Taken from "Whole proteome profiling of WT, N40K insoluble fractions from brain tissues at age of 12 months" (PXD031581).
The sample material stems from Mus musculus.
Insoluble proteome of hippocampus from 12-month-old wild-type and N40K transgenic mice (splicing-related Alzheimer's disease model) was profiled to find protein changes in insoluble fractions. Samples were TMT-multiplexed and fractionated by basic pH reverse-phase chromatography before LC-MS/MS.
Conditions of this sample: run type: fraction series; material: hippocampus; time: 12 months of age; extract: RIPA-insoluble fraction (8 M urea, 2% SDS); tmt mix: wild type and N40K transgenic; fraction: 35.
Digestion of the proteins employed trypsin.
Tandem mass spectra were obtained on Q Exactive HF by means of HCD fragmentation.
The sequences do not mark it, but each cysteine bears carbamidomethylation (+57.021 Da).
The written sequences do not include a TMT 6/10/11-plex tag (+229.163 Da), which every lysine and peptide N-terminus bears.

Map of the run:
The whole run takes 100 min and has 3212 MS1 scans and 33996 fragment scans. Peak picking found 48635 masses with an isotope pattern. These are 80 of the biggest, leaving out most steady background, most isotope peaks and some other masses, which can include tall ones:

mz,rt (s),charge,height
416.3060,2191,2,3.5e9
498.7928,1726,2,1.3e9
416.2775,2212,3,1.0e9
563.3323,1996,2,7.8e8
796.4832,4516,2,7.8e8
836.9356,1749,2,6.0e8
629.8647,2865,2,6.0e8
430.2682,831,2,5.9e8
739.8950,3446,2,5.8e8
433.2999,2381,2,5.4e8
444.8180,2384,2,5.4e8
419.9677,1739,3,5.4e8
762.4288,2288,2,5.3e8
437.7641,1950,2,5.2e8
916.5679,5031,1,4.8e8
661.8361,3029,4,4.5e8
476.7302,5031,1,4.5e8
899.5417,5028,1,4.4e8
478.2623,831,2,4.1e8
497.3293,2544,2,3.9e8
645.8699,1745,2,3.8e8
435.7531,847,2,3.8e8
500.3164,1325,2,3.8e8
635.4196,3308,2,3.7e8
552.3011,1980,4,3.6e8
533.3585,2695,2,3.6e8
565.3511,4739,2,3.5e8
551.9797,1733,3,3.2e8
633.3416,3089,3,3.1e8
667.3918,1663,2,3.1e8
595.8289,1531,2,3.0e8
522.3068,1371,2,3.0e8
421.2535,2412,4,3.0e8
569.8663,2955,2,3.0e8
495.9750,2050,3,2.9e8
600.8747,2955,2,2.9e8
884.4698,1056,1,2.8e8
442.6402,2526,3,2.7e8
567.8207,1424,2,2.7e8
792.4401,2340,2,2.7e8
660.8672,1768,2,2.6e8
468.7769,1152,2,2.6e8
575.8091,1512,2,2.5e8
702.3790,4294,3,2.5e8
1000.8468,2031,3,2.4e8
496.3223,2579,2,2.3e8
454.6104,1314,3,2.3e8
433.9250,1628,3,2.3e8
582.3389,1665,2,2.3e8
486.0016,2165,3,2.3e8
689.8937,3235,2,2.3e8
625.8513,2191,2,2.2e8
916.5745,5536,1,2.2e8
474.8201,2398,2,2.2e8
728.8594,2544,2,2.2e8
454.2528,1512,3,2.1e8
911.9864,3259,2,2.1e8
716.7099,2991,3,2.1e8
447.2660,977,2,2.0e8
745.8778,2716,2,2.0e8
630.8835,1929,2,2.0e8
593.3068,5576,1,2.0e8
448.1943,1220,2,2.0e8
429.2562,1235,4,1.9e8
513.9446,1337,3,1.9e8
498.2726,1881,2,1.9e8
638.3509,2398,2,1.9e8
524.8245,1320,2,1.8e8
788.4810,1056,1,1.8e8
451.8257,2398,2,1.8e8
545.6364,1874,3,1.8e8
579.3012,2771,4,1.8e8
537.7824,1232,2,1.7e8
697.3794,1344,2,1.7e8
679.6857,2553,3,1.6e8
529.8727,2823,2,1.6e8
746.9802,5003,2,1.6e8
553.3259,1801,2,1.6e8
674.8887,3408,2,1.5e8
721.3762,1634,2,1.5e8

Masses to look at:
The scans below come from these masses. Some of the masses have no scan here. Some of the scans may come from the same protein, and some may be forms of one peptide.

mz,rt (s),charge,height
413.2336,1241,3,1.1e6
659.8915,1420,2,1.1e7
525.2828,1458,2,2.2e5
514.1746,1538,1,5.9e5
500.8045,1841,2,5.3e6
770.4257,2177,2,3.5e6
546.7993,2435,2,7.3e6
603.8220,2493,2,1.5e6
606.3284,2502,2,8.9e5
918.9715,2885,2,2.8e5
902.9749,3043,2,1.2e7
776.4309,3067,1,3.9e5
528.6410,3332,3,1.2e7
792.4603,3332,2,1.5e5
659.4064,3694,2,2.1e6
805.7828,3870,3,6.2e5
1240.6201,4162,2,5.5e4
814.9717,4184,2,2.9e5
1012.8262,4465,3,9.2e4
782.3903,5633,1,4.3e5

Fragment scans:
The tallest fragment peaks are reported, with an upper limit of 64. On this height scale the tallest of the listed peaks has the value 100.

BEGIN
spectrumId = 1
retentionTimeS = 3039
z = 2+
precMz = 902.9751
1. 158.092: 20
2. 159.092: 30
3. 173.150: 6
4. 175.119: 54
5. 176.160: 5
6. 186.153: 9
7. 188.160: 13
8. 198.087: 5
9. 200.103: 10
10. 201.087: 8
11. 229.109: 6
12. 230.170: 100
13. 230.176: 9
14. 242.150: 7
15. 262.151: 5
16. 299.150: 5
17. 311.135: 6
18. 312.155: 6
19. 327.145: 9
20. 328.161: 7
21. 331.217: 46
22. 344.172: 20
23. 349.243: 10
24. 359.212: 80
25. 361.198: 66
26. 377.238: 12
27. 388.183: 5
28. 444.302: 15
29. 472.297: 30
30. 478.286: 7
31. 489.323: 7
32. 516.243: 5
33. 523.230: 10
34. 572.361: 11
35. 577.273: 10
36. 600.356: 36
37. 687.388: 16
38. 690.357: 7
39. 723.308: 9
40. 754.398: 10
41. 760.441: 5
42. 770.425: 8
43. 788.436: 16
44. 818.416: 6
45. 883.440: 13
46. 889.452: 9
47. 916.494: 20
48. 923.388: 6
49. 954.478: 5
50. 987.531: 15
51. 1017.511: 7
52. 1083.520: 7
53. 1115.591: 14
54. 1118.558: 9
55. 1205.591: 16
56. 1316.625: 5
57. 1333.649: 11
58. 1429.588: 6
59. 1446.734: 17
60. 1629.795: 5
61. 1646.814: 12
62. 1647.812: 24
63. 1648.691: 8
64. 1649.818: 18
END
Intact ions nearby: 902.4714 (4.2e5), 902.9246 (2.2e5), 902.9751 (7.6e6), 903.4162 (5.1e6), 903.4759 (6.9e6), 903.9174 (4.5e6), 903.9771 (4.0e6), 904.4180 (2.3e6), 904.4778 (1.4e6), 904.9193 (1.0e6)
Top candidate: ELQSTQAQLSEWR (very high)
Annotation: 230.170 is intact tag | 359.212 is b1 | 361.198 is y2 | 175.119 is y1 | 331.217 is a1 | 600.356 is b3 | 472.297 is b2 | 159.092 is imm. W | 158.092 is y1-17 | 916.494 is b6 | 344.172 is y2-17 | 1446.734 is y12 | 788.436 is b5 | 687.388 is b4 | 1205.591 is y10 | 987.531 is b7 | 444.302 is a2 | 1115.591 is b8 | 572.361 is a3 | 1333.649 is y11 | 577.273 is y4 | 200.103 is int. QA | 1118.558 is y9 | 889.452 is y7 | 770.425 is b5-18 | 328.161 is int. QAQ | 242.150 is int. LQ | 690.357 is y5 | 1017.511 is y8 | 818.416 is y6 | 1316.625 is y11-17 | 760.441 is a5 | 516.243 is int. LSEW | 388.183 is int. STQA
Another precursor seems to contribute: FTFEEAEAECTSR, charge 2, m/z 903.42; its peaks: 262.151 is y2 | 478.286 is b2 | 523.230 is y4 | 723.308 is y6 | 754.398 is b4 | 883.440 is b5 | 923.388 is y8 | 954.478 is b6 | 1083.520 is b7 | 1429.588 is y12

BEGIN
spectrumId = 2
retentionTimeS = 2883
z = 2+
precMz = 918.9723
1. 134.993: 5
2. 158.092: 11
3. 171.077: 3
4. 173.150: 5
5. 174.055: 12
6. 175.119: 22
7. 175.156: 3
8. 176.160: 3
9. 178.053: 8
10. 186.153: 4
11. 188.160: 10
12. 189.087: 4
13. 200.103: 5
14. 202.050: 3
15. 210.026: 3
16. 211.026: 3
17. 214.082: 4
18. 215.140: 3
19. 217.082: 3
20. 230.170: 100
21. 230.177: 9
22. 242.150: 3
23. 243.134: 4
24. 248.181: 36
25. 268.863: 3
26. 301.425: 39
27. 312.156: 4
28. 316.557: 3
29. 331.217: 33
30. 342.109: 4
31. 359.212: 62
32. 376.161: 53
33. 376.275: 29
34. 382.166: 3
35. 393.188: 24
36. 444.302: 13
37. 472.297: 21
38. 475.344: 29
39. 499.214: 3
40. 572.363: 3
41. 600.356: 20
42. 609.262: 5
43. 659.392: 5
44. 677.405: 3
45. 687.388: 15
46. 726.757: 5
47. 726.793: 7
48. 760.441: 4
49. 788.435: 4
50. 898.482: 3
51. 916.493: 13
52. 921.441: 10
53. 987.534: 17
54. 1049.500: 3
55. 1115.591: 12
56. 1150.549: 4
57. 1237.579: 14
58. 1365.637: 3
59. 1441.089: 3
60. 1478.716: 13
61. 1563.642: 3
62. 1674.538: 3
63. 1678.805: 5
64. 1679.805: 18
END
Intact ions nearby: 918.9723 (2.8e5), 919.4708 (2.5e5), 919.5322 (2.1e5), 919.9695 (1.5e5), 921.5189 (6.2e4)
Compared with scan 1, the neutral mass is about 31.99 Da heavier. Recurring here: that scan's b2, b3, b4, b5, b6, b7, b8 and y1. Moved by the same mass: scan 1's y2 to 393.188, y4 to 609.262, y7 to 921.441, y8 to 1049.500, y9 to 1150.549.
Top candidate: ELQSTQAQLSEW(diox)R (high)
Annotation: 230.170 is intact tag | 359.212 is b1 | 376.161 is y2-17 | 331.217 is a1 | 393.188 is y2 | 175.119 is y1 | 472.297 is b2 | 600.356 is b3 | 987.534 is b7 | 687.388 is b4 | 1237.579 is y10 | 1478.716 is y12 | 916.493 is b6 | 444.302 is a2 | 1115.591 is b8 | 158.092 is y1-17 | 921.441 is y7 | 659.392 is a4 | 200.103 is int. QA | 609.262 is y4 | 760.441 is a5 | 1150.549 is y9 | 788.435 is b5 | 189.087 is int. ST | 898.482 is b6-18 | 1365.637 is y11 | 1049.500 is y8 | 242.150 is int. LQ | 572.363 is a3 | 217.082 is int. SE | 171.077 is int. ST-18

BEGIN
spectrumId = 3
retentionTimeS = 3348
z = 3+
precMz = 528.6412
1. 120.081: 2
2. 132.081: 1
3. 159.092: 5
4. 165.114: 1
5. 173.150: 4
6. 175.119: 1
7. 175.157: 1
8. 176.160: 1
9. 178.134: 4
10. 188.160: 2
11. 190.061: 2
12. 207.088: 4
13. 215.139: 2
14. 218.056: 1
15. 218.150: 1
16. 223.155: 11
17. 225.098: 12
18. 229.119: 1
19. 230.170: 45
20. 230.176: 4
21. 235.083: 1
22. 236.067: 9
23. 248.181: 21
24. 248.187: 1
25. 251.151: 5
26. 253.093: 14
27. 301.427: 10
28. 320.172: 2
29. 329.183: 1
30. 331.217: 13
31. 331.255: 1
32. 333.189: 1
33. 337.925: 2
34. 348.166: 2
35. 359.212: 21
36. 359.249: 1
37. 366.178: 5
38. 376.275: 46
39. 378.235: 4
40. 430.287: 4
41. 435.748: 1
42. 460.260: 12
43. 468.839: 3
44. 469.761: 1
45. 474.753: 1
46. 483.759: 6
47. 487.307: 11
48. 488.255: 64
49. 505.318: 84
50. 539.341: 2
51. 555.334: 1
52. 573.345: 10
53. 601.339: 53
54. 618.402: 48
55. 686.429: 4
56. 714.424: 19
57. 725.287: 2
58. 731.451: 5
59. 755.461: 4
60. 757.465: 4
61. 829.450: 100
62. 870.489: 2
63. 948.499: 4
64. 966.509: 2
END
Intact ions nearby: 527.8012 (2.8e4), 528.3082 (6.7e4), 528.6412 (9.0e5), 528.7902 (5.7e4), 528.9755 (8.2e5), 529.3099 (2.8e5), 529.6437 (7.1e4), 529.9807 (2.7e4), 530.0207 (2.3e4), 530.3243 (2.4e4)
Top candidate: EELLDHLEK (very high)
Annotation: 829.450 is b5 | 505.318 is y2 | 488.255 is b2 | 601.339 is b3 | 618.402 is y3 | 376.275 is y1 | 230.170 is intact tag | 359.212 is b1 | 714.424 is b4 | 253.093 is int. DH | 331.217 is a1 | 225.098 is int. DH-28 | 460.260 is a2 | 223.155 is int. HL-28 | 487.307 is y2-18 | 573.345 is a3 | 483.759 is b6^2 | 251.151 is int. HL | 366.178 is int. LDH | 378.235 is y4^2 | 948.499 is b6-18 | 755.461 is y4 | 686.429 is a4 | 870.489 is y5 | 966.509 is b6 | 359.249 is y1-17 | 435.748 is y5^2 | 229.119 is int. LD | 474.753 is b6-18^2

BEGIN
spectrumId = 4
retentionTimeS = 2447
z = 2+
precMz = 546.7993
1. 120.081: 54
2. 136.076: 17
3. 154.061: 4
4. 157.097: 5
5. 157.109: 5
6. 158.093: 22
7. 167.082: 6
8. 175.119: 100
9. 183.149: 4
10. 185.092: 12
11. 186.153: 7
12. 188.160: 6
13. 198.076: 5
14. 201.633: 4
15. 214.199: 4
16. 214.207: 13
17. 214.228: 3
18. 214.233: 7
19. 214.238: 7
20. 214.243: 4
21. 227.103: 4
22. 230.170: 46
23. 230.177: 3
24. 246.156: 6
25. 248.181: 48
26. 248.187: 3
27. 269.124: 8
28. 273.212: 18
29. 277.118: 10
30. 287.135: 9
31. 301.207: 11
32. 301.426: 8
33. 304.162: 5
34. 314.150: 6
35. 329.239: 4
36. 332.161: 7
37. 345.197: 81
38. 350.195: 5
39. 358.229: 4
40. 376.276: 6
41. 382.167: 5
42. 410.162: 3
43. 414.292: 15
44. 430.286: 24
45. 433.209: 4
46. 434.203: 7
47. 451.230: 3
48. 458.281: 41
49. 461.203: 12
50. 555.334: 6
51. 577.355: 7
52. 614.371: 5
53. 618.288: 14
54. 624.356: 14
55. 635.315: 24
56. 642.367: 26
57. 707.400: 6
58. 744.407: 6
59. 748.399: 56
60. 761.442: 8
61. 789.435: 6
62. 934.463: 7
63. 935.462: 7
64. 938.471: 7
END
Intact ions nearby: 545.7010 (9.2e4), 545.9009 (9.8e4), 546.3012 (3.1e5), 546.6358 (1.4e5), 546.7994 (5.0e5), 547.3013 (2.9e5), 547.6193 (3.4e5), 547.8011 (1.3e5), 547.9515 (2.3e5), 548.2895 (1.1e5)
Top candidate: DIPSFER (very high)
Annotation: 175.119 is y1 | 345.197 is b1 | 748.399 is y6 | 120.081 is imm. F | 230.170 is intact tag | 458.281 is b2 | 642.367 is b4 | 430.286 is a2 | 635.315 is y5 | 158.093 is y1-17 | 618.288 is y5-17 | 624.356 is b4-18 | 461.203 is int. PSFE | 185.092 is int. PS | 277.118 is int. FE | 287.135 is y2-17 | 761.442 is a5 | 434.203 is y3-17 | 332.161 is int. PSF | 555.334 is b3 | 167.082 is int. PS-18 | 314.150 is int. PSF-18 | 789.435 is b5 | 157.097 is int. PS-28 | 614.371 is a4 | 157.109 is y1-18 | 304.162 is y2 | 451.230 is y3

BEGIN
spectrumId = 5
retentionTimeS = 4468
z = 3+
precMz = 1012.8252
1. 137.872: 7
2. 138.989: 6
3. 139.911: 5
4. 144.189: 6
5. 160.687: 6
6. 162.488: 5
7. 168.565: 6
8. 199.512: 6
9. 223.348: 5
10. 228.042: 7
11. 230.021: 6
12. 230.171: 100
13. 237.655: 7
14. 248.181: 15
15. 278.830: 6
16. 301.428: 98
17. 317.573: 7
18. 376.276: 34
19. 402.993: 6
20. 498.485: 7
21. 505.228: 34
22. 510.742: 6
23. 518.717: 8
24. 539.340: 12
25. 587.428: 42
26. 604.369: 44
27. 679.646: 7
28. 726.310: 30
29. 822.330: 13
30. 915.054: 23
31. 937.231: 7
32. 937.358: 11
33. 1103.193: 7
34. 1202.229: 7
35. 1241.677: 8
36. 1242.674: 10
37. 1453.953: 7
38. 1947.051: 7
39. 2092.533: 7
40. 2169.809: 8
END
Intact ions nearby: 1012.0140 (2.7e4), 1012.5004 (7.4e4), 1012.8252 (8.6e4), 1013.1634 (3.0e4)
Top candidate: CDMADDASDGKDELSYSIPMK isolated at M+1 (high)
Annotation: 230.171 is intact tag | 604.369 is y3 | 376.276 is y1 | 505.228 is b2 | 822.330 is b5 | 937.358 is b6

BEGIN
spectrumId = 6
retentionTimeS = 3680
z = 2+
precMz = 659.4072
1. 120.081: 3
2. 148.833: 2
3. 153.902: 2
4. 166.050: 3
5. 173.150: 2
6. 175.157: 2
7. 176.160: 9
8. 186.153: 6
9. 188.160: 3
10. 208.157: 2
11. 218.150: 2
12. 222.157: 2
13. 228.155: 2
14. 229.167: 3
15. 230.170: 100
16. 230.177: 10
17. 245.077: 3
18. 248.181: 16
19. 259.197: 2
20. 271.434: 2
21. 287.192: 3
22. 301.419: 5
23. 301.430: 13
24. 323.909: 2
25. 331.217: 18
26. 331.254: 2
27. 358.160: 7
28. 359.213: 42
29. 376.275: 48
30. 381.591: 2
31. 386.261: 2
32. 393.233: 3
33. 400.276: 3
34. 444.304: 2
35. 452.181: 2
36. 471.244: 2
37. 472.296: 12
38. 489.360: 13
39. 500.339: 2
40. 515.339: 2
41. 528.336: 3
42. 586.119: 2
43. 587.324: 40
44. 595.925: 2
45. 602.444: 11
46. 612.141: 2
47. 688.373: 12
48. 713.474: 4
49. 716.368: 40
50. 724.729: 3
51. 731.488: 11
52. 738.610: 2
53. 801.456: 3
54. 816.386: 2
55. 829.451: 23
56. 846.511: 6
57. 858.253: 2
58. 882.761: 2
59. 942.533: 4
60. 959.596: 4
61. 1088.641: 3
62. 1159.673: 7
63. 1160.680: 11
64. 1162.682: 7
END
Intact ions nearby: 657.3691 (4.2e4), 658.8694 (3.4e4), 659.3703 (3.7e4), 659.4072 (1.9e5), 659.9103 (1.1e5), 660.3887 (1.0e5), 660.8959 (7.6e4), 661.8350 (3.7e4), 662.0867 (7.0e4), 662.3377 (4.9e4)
Top candidate: ELDELLK (low) / ELDEIIK (low) / EIDELIK (very low)
Annotation (first sequence): 230.170 is intact tag | 376.275 is y1 | 359.213 is b1 | 716.368 is b4 | 587.324 is b3 | 829.451 is b5 | 331.217 is a1 | 489.360 is y2 | 688.373 is a4 | 472.296 is b2 | 602.444 is y3 | 731.488 is y4 | 358.160 is int. LDE | 846.511 is y5 | 713.474 is y4-18 | 959.596 is y6 | 942.533 is b6 | 801.456 is a5 | 245.077 is int. DE | 471.244 is int. LDEL | 444.304 is a2

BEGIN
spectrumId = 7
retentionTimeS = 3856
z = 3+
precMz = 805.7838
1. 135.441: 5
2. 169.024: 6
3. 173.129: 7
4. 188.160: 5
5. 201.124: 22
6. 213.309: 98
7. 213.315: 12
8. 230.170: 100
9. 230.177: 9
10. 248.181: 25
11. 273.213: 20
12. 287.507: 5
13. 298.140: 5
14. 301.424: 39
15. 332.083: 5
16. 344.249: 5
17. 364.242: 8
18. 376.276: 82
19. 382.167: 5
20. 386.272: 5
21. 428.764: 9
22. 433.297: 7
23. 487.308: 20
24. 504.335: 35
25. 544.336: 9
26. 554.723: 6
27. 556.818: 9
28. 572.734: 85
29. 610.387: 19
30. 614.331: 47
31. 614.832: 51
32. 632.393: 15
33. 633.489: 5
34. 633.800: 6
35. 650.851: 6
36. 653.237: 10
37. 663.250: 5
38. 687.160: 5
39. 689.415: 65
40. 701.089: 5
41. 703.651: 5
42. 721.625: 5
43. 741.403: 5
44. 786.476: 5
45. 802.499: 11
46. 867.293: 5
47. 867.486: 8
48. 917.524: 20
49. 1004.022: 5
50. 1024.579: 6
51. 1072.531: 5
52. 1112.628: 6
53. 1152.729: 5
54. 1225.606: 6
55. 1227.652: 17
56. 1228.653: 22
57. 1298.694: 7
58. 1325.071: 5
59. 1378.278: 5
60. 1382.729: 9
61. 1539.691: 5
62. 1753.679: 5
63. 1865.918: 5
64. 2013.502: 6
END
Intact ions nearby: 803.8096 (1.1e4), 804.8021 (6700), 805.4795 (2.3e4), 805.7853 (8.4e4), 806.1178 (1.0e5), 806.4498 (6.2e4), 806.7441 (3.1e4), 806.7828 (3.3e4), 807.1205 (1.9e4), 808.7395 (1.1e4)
Top candidate: RLQQELDDATVDLGQQK (very high)
Annotation: 230.170 is intact tag | 376.276 is y1 | 689.415 is y4 | 614.832 is b8^2 13C | 614.331 is b8^2 | 504.335 is y2 | 1228.653 is b8 13C | 487.308 is y2-17 | 917.524 is y6 | 610.387 is b3-17 | 1227.652 is b8 | 632.393 is y3 | 802.499 is y5 | 556.818 is b7^2 | 867.486 is b5-17 | 1298.694 is b9 | 1112.628 is b7 | 386.272 is b1

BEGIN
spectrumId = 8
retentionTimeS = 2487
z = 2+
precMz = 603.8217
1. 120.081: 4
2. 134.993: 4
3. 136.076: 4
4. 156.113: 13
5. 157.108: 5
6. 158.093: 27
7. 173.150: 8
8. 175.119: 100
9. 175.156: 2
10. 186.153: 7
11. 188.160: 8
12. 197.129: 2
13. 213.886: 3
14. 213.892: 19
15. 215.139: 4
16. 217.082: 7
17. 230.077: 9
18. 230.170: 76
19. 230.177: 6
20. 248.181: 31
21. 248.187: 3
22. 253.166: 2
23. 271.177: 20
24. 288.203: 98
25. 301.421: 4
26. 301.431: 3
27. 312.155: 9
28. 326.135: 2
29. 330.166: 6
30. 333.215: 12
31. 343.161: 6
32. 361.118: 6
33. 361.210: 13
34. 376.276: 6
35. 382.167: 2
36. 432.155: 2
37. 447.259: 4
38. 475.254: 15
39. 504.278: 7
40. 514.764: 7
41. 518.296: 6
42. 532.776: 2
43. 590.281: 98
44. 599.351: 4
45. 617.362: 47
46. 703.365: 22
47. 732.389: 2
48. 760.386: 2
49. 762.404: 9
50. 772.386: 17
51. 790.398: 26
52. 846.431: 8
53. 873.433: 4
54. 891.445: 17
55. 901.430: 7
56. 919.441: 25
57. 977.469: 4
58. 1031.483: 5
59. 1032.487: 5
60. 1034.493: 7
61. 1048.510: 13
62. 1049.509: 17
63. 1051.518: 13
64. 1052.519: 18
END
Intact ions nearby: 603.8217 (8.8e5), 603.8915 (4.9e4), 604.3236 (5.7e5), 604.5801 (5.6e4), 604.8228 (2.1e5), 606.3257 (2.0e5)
Top candidate: MNDLSEIR (very high)
Annotation: 175.119 is y1 | 288.203 is y2 | 590.281 is b3 | 230.170 is intact tag | 617.362 is y5 | 158.093 is y1-17 | 790.398 is b5 | 919.441 is b6 | 703.365 is b4 | 271.177 is y2-17 | 891.445 is a6 | 772.386 is b5-18 | 475.254 is b2 | 361.210 is b1 | 333.215 is a1 | 312.155 is int. LSE-18 | 230.077 is int. ND | 762.404 is a5 | 846.431 is y7 | 901.430 is b6-18 | 504.278 is y4 | 217.082 is int. SE | 330.166 is int. LSE | 343.161 is int. NDL | 157.108 is y1-18 | 599.351 is y5-18 | 447.259 is a2 | 732.389 is y6

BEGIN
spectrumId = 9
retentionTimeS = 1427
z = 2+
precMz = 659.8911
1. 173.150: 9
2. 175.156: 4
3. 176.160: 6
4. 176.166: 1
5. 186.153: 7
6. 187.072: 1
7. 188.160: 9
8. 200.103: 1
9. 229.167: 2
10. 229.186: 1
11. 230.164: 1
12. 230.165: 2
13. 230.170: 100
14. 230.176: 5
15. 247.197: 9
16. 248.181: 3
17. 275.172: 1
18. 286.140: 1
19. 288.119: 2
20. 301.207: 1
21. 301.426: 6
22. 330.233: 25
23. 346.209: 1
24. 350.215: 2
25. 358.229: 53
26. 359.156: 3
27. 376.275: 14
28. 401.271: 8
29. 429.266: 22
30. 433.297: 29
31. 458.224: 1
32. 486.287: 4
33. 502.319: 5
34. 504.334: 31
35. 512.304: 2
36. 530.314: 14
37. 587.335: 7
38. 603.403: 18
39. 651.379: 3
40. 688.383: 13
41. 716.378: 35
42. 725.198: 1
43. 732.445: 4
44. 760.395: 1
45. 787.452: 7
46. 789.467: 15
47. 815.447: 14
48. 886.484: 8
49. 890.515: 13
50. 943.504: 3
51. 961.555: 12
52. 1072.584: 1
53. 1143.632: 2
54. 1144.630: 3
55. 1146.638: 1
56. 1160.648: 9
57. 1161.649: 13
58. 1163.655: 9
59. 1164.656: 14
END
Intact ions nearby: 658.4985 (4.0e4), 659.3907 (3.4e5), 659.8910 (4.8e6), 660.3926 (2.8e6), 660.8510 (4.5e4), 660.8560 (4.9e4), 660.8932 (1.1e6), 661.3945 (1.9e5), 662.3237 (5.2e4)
Top candidate: QATGEVAGK (very high)
Annotation: 230.170 is intact tag | 358.229 is b1 | 716.378 is b5 | 504.334 is y3 | 433.297 is y2 | 330.233 is a1 | 429.266 is b2 | 603.403 is y4 | 789.467 is y6 | 376.275 is y1 | 530.314 is b3 | 815.447 is b6 | 688.383 is a5 | 890.515 is y7 | 961.555 is y8 | 886.484 is b7 | 401.271 is a2 | 587.335 is b4 | 787.452 is a6 | 502.319 is a3 | 732.445 is y5 | 651.379 is precursor-17^2 | 359.156 is int. ATGE | 943.504 is b8 | 512.304 is b3-18 | 288.119 is int. TGE | 187.072 is int. GE | 286.140 is int. GEV

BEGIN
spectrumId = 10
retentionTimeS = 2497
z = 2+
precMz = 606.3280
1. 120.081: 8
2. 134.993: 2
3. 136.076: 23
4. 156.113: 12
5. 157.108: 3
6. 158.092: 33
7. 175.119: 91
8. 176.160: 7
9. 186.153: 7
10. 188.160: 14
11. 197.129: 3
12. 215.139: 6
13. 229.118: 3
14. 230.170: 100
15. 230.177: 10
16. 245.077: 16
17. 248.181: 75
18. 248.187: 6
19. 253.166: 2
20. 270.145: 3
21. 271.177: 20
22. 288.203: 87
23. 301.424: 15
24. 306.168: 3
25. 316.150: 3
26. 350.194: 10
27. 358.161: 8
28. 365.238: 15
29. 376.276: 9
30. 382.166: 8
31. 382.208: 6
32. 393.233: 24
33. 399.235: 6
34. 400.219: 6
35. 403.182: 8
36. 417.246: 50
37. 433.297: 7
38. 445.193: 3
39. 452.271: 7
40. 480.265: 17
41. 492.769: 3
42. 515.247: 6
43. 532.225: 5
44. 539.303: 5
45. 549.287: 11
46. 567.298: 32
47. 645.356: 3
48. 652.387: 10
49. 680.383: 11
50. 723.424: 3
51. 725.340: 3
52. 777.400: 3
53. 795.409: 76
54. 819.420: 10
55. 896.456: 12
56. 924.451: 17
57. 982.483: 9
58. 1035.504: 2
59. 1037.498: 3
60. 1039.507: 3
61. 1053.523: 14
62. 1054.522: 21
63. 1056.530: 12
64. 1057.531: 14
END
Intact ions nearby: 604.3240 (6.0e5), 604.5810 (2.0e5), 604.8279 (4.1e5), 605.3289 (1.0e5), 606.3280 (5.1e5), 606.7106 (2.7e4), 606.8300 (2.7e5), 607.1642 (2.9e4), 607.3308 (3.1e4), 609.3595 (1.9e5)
Top candidate: YSSLDELR (very high)
Annotation: 230.170 is intact tag | 175.119 is y1 | 288.203 is y2 | 795.409 is b5 | 417.246 is y3 | 158.092 is y1-17 | 567.298 is b3 | 393.233 is b1 | 136.076 is imm. Y | 271.177 is y2-17 | 480.265 is b2 | 924.451 is b6 | 245.077 is int. DE | 365.238 is a1 | 896.456 is a6 | 549.287 is b3-18 | 680.383 is b4 | 819.420 is y7 | 652.387 is a4 | 358.161 is int. LDE | 403.182 is int. SSLD | 452.271 is a2 | 399.235 is y3-18 | 515.247 is y4-17 | 400.219 is y3-17 | 539.303 is a3 | 316.150 is int. SLD | 157.108 is y1-18 | 229.118 is int. LD | 445.193 is int. SLDE | 645.356 is y5 | 777.400 is b5-18

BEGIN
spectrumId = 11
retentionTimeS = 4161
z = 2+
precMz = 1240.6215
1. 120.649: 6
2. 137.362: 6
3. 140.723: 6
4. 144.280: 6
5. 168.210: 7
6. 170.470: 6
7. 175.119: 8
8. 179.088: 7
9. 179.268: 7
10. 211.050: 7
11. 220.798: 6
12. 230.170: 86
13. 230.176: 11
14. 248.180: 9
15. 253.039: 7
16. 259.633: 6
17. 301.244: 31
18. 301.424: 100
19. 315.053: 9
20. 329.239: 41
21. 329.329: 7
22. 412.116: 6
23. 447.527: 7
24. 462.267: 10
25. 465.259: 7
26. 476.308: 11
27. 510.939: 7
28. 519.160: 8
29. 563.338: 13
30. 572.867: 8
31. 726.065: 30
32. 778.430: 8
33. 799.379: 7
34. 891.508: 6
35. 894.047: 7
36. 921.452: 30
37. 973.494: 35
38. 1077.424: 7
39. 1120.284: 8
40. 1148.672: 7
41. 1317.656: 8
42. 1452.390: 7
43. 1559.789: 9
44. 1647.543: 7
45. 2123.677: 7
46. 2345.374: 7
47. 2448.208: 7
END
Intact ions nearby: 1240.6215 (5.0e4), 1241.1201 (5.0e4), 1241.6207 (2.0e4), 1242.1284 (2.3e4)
Top candidate: VFSGGEDLEAVSSPPTSESLSR (high)
Annotation: 230.170 is intact tag | 329.239 is b1 | 973.494 is y9 | 301.244 is a1 | 921.452 is b7 | 563.338 is b3 | 476.308 is b2 | 462.267 is y4 | 1559.789 is y15 | 1317.656 is y13 | 175.119 is y1

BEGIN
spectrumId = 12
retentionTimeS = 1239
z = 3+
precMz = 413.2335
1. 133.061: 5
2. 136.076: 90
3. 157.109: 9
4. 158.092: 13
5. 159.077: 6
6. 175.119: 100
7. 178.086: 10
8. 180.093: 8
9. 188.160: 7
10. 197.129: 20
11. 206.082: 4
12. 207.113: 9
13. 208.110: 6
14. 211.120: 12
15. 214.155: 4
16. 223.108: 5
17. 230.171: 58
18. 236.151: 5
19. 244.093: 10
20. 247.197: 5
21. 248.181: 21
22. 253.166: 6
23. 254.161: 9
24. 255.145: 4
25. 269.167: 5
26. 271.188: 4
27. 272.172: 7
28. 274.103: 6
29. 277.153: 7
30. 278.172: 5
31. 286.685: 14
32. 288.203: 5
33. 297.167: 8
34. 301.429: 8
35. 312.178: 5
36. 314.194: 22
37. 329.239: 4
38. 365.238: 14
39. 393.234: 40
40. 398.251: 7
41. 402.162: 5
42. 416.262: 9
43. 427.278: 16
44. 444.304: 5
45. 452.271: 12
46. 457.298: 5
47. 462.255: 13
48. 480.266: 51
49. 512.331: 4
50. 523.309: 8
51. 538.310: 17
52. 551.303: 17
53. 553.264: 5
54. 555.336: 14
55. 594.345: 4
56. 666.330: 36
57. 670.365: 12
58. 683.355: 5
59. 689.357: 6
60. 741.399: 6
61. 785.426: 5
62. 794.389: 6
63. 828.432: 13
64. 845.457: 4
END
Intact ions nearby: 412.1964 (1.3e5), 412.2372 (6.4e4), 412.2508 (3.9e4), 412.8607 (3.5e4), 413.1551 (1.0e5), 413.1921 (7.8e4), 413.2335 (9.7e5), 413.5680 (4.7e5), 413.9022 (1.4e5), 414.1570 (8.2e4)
Top candidate: YSADQIRR (very high)
Annotation: 175.119 is y1 | 136.076 is imm. Y | 230.171 is intact tag | 480.266 is b2 | 393.234 is b1 | 666.330 is b4 | 314.194 is y2-17 | 551.303 is b3 | 427.278 is y3-17 | 365.238 is a1 | 286.685 is y4^2 | 555.336 is y4-17 | 462.255 is b2-18 | 828.432 is y7-17 | 158.092 is y1-17 | 670.365 is y5-17 | 452.271 is a2 | 244.093 is int. DQ | 157.109 is y1-18 | 523.309 is a3 | 398.251 is int. QIR | 274.103 is int. SAD | 794.389 is b5 | 159.077 is int. SA | 741.399 is y6-17 | 402.162 is int. SADQ | 278.172 is y4-17^2 | 444.304 is y3 | 845.457 is y7

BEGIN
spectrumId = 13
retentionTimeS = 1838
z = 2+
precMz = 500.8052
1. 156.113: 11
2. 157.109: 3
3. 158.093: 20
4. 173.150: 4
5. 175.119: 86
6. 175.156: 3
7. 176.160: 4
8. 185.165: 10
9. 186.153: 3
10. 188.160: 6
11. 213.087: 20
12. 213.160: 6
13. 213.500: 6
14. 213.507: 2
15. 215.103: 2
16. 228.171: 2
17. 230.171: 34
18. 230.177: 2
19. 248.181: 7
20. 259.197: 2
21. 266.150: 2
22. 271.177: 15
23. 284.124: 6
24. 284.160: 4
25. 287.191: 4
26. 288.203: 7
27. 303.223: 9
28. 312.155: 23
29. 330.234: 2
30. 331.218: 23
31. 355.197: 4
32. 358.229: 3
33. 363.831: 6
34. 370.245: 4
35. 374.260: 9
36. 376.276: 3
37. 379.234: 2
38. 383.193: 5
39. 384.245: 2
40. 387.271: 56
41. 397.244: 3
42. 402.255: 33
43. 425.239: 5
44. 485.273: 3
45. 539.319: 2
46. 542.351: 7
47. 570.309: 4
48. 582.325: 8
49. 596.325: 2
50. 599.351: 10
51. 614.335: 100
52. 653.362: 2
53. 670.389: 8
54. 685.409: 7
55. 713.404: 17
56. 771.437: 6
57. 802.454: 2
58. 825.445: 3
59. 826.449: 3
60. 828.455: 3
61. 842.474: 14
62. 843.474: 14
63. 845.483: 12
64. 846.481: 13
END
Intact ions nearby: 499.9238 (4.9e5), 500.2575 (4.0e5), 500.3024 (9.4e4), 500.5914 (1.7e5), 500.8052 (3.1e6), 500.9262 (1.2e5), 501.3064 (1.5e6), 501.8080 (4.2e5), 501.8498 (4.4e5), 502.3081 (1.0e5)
Top candidate: TAPDVLR (high)
Annotation: 614.335 is b4 | 175.119 is y1 | 387.271 is y3 | 230.171 is intact tag | 402.255 is b2 | 331.218 is b1 | 312.155 is int. PDV | 158.093 is y1-17 | 213.087 is int. PD | 713.404 is b5 | 271.177 is y2-17 | 599.351 is y5 | 185.165 is int. VL-28 | 374.260 is a2 | 303.223 is a1 | 670.389 is y6 | 582.325 is y5-17 | 288.203 is y2 | 685.409 is a5 | 284.124 is int. APD | 213.160 is int. VL | 383.193 is int. APDV | 425.239 is int. PDVL | 370.245 is y3-17 | 485.273 is y4-17 | 157.109 is y1-18 | 653.362 is y6-17 | 384.245 is b2-18 | 596.325 is b4-18 | 215.103 is int. DV

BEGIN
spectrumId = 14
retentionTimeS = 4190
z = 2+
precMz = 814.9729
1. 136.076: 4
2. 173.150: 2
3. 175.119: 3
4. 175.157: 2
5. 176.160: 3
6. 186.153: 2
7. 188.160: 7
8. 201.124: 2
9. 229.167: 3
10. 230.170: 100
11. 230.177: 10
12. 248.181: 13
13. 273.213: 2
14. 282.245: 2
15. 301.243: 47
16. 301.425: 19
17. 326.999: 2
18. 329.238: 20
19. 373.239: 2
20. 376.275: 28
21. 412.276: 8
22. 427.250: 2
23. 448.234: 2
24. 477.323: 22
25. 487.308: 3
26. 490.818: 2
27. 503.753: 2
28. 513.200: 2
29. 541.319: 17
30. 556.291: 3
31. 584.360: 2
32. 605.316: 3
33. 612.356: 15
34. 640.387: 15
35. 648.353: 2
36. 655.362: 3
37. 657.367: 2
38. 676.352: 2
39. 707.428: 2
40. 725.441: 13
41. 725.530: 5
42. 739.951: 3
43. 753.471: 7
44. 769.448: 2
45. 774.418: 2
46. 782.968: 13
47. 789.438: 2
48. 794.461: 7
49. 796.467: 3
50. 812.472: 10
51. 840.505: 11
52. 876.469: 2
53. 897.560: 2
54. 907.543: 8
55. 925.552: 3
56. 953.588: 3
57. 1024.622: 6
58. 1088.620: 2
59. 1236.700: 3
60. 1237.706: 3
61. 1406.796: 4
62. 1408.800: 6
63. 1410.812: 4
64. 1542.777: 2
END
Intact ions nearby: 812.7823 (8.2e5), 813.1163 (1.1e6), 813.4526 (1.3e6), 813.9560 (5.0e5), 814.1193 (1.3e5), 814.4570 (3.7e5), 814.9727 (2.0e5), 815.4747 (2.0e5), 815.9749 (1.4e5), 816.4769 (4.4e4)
Top candidate: VM(ox)EALSLYTK (very high)
Annotation: 230.170 is intact tag | 301.243 is a1 | 376.275 is y1 | 477.323 is y2 | 329.238 is b1 | 541.319 is b3-64 | 612.356 is b4-64 | 640.387 is y3 | 725.441 is b5-64 | 782.968 is precursor-64^2 | 840.505 is y5 | 812.472 is b6-64 | 412.276 is b2-64 | 753.471 is y4 | 1024.622 is y7 | 136.076 is imm. Y | 953.588 is y6 | 925.552 is b7-64 | 1237.706 is y9-64 13C | 1236.700 is y9-64 | 605.316 is b3 | 676.352 is b4 | 789.438 is b5 | 1088.620 is b8-64 | 876.469 is b6

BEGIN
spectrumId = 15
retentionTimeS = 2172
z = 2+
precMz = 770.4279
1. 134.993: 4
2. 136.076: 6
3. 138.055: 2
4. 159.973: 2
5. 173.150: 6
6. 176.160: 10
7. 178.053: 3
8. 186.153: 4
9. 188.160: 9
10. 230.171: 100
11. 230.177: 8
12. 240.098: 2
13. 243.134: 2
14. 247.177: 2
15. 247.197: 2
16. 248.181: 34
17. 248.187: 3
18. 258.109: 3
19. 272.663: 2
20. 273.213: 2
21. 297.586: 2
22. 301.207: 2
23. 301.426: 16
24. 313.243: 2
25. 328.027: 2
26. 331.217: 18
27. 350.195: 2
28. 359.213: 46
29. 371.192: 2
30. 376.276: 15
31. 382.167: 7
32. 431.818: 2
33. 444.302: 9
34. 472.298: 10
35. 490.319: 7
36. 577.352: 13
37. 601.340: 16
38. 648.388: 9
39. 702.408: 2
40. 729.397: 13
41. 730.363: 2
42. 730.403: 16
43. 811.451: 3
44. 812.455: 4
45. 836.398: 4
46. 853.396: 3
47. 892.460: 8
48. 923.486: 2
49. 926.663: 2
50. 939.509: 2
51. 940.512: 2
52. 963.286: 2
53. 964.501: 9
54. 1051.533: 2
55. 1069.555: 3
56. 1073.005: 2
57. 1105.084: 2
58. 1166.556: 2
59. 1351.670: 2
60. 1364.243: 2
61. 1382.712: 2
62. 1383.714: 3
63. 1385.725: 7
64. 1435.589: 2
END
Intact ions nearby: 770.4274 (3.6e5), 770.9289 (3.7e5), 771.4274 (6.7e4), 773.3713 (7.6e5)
Top candidate: EIEQYASNK (very high)
Annotation: 230.171 is intact tag | 359.213 is b1 | 331.217 is a1 | 601.340 is b3 | 376.276 is y1 | 577.352 is y3 | 729.397 is b4 | 472.298 is b2 | 648.388 is y4 | 444.302 is a2 | 892.460 is b5 | 490.319 is y2 | 136.076 is imm. Y | 811.451 is y5 | 371.192 is int. IEQ | 1051.533 is y7-17 | 939.509 is y6

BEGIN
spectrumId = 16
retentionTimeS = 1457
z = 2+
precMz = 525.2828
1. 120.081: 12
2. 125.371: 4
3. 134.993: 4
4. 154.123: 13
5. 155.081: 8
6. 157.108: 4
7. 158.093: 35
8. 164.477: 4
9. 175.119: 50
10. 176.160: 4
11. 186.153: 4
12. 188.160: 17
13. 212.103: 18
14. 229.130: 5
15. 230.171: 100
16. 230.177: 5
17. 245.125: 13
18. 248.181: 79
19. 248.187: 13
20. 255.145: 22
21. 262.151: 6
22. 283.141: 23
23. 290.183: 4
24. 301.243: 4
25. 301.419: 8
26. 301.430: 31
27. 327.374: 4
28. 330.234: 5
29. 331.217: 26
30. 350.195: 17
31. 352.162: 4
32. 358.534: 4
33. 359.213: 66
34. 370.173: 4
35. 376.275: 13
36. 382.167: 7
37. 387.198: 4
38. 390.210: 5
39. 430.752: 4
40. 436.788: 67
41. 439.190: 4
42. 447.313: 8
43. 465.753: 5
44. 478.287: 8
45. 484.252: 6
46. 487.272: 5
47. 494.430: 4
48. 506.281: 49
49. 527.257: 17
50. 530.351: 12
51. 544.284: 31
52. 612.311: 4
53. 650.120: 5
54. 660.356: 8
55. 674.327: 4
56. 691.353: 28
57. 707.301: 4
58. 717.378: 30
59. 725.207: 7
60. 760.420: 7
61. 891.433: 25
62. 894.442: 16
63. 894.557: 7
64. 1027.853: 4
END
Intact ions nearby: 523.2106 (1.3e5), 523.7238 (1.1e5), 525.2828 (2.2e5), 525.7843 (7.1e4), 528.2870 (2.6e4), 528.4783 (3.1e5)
Top candidate: EFPGGASR (very high)
Annotation: 230.171 is intact tag | 359.213 is b1 | 175.119 is y1 | 506.281 is b2 | 158.093 is y1-17 | 544.284 is y6 | 717.378 is b5 | 691.353 is y7 | 331.217 is a1 | 283.141 is int. PGGA | 212.103 is int. PGG | 527.257 is y6-17 | 245.125 is y2-17 | 120.081 is imm. F | 478.287 is a2 | 660.356 is b4 | 262.151 is y2 | 390.210 is y4 | 674.327 is y7-17 | 370.173 is int. PGGAS | 157.108 is y1-18

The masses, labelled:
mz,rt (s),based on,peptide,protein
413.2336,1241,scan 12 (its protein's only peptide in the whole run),YSADQIRR,Ube3a (rests on one peptide)
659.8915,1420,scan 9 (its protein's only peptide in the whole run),QATGEVAGK,Frmpd3 (rests on one peptide)
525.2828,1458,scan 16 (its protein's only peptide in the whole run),EFPGGASR,Slc35f3 (rests on one peptide)
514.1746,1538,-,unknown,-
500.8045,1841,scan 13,TAPDVLR,Ptprd
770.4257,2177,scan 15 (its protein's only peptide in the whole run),EIEQYASNK,Rab30 (rests on one peptide)
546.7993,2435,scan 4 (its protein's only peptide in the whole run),DIPSFER,Psmd8 (rests on one peptide)
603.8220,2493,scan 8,MNDLSEIR,Inpp5f
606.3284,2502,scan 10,YSSLDELR,gag
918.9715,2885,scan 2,ELQSTQAQLSEW(diox)R,Myh14
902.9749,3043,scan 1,ELQSTQAQLSEWR,Myh14
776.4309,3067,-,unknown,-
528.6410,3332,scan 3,EELLDHLEK,Tmod1
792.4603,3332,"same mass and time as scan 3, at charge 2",EELLDHLEK,Tmod1
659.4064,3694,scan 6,ELDELLK (I or L uncertain),Ptprd (or a close relative)
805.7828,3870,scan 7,RLQQELDDATVDLGQQK,Myh14
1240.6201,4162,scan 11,VFSGGEDLEAVSSPPTSESLSR,Rps6kc1
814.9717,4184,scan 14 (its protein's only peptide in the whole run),VM(ox)EALSLYTK,Stam (rests on one peptide)
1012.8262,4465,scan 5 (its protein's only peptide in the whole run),CDMADDASDGKDELSYSIPMK isolated at M+1,Frmpd3 (rests on one peptide)
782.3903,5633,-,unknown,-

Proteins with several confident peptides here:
- Scans 1, 2 and 7: 2 peptides of Myosin-14 (Myh14, Q6URW6). These scans cover residues 1386-1398 and 1445-1461 of its 2000 residues.
- Scans 5 and 9: 2 peptides of Frmpd3 (Frmpd3, A0A3G0YW97). These scans cover residues 1086-1094 and 1511-1531 of its 1777 residues.
- Scans 6 and 13: 2 peptides of Receptor-type tyrosine-protein phosphatase delta (Ptprd, Q64487). These scans cover residues 1103-1109 and 1165-1171 of its 1912 residues. 1 of the peptides could also come from a close relative.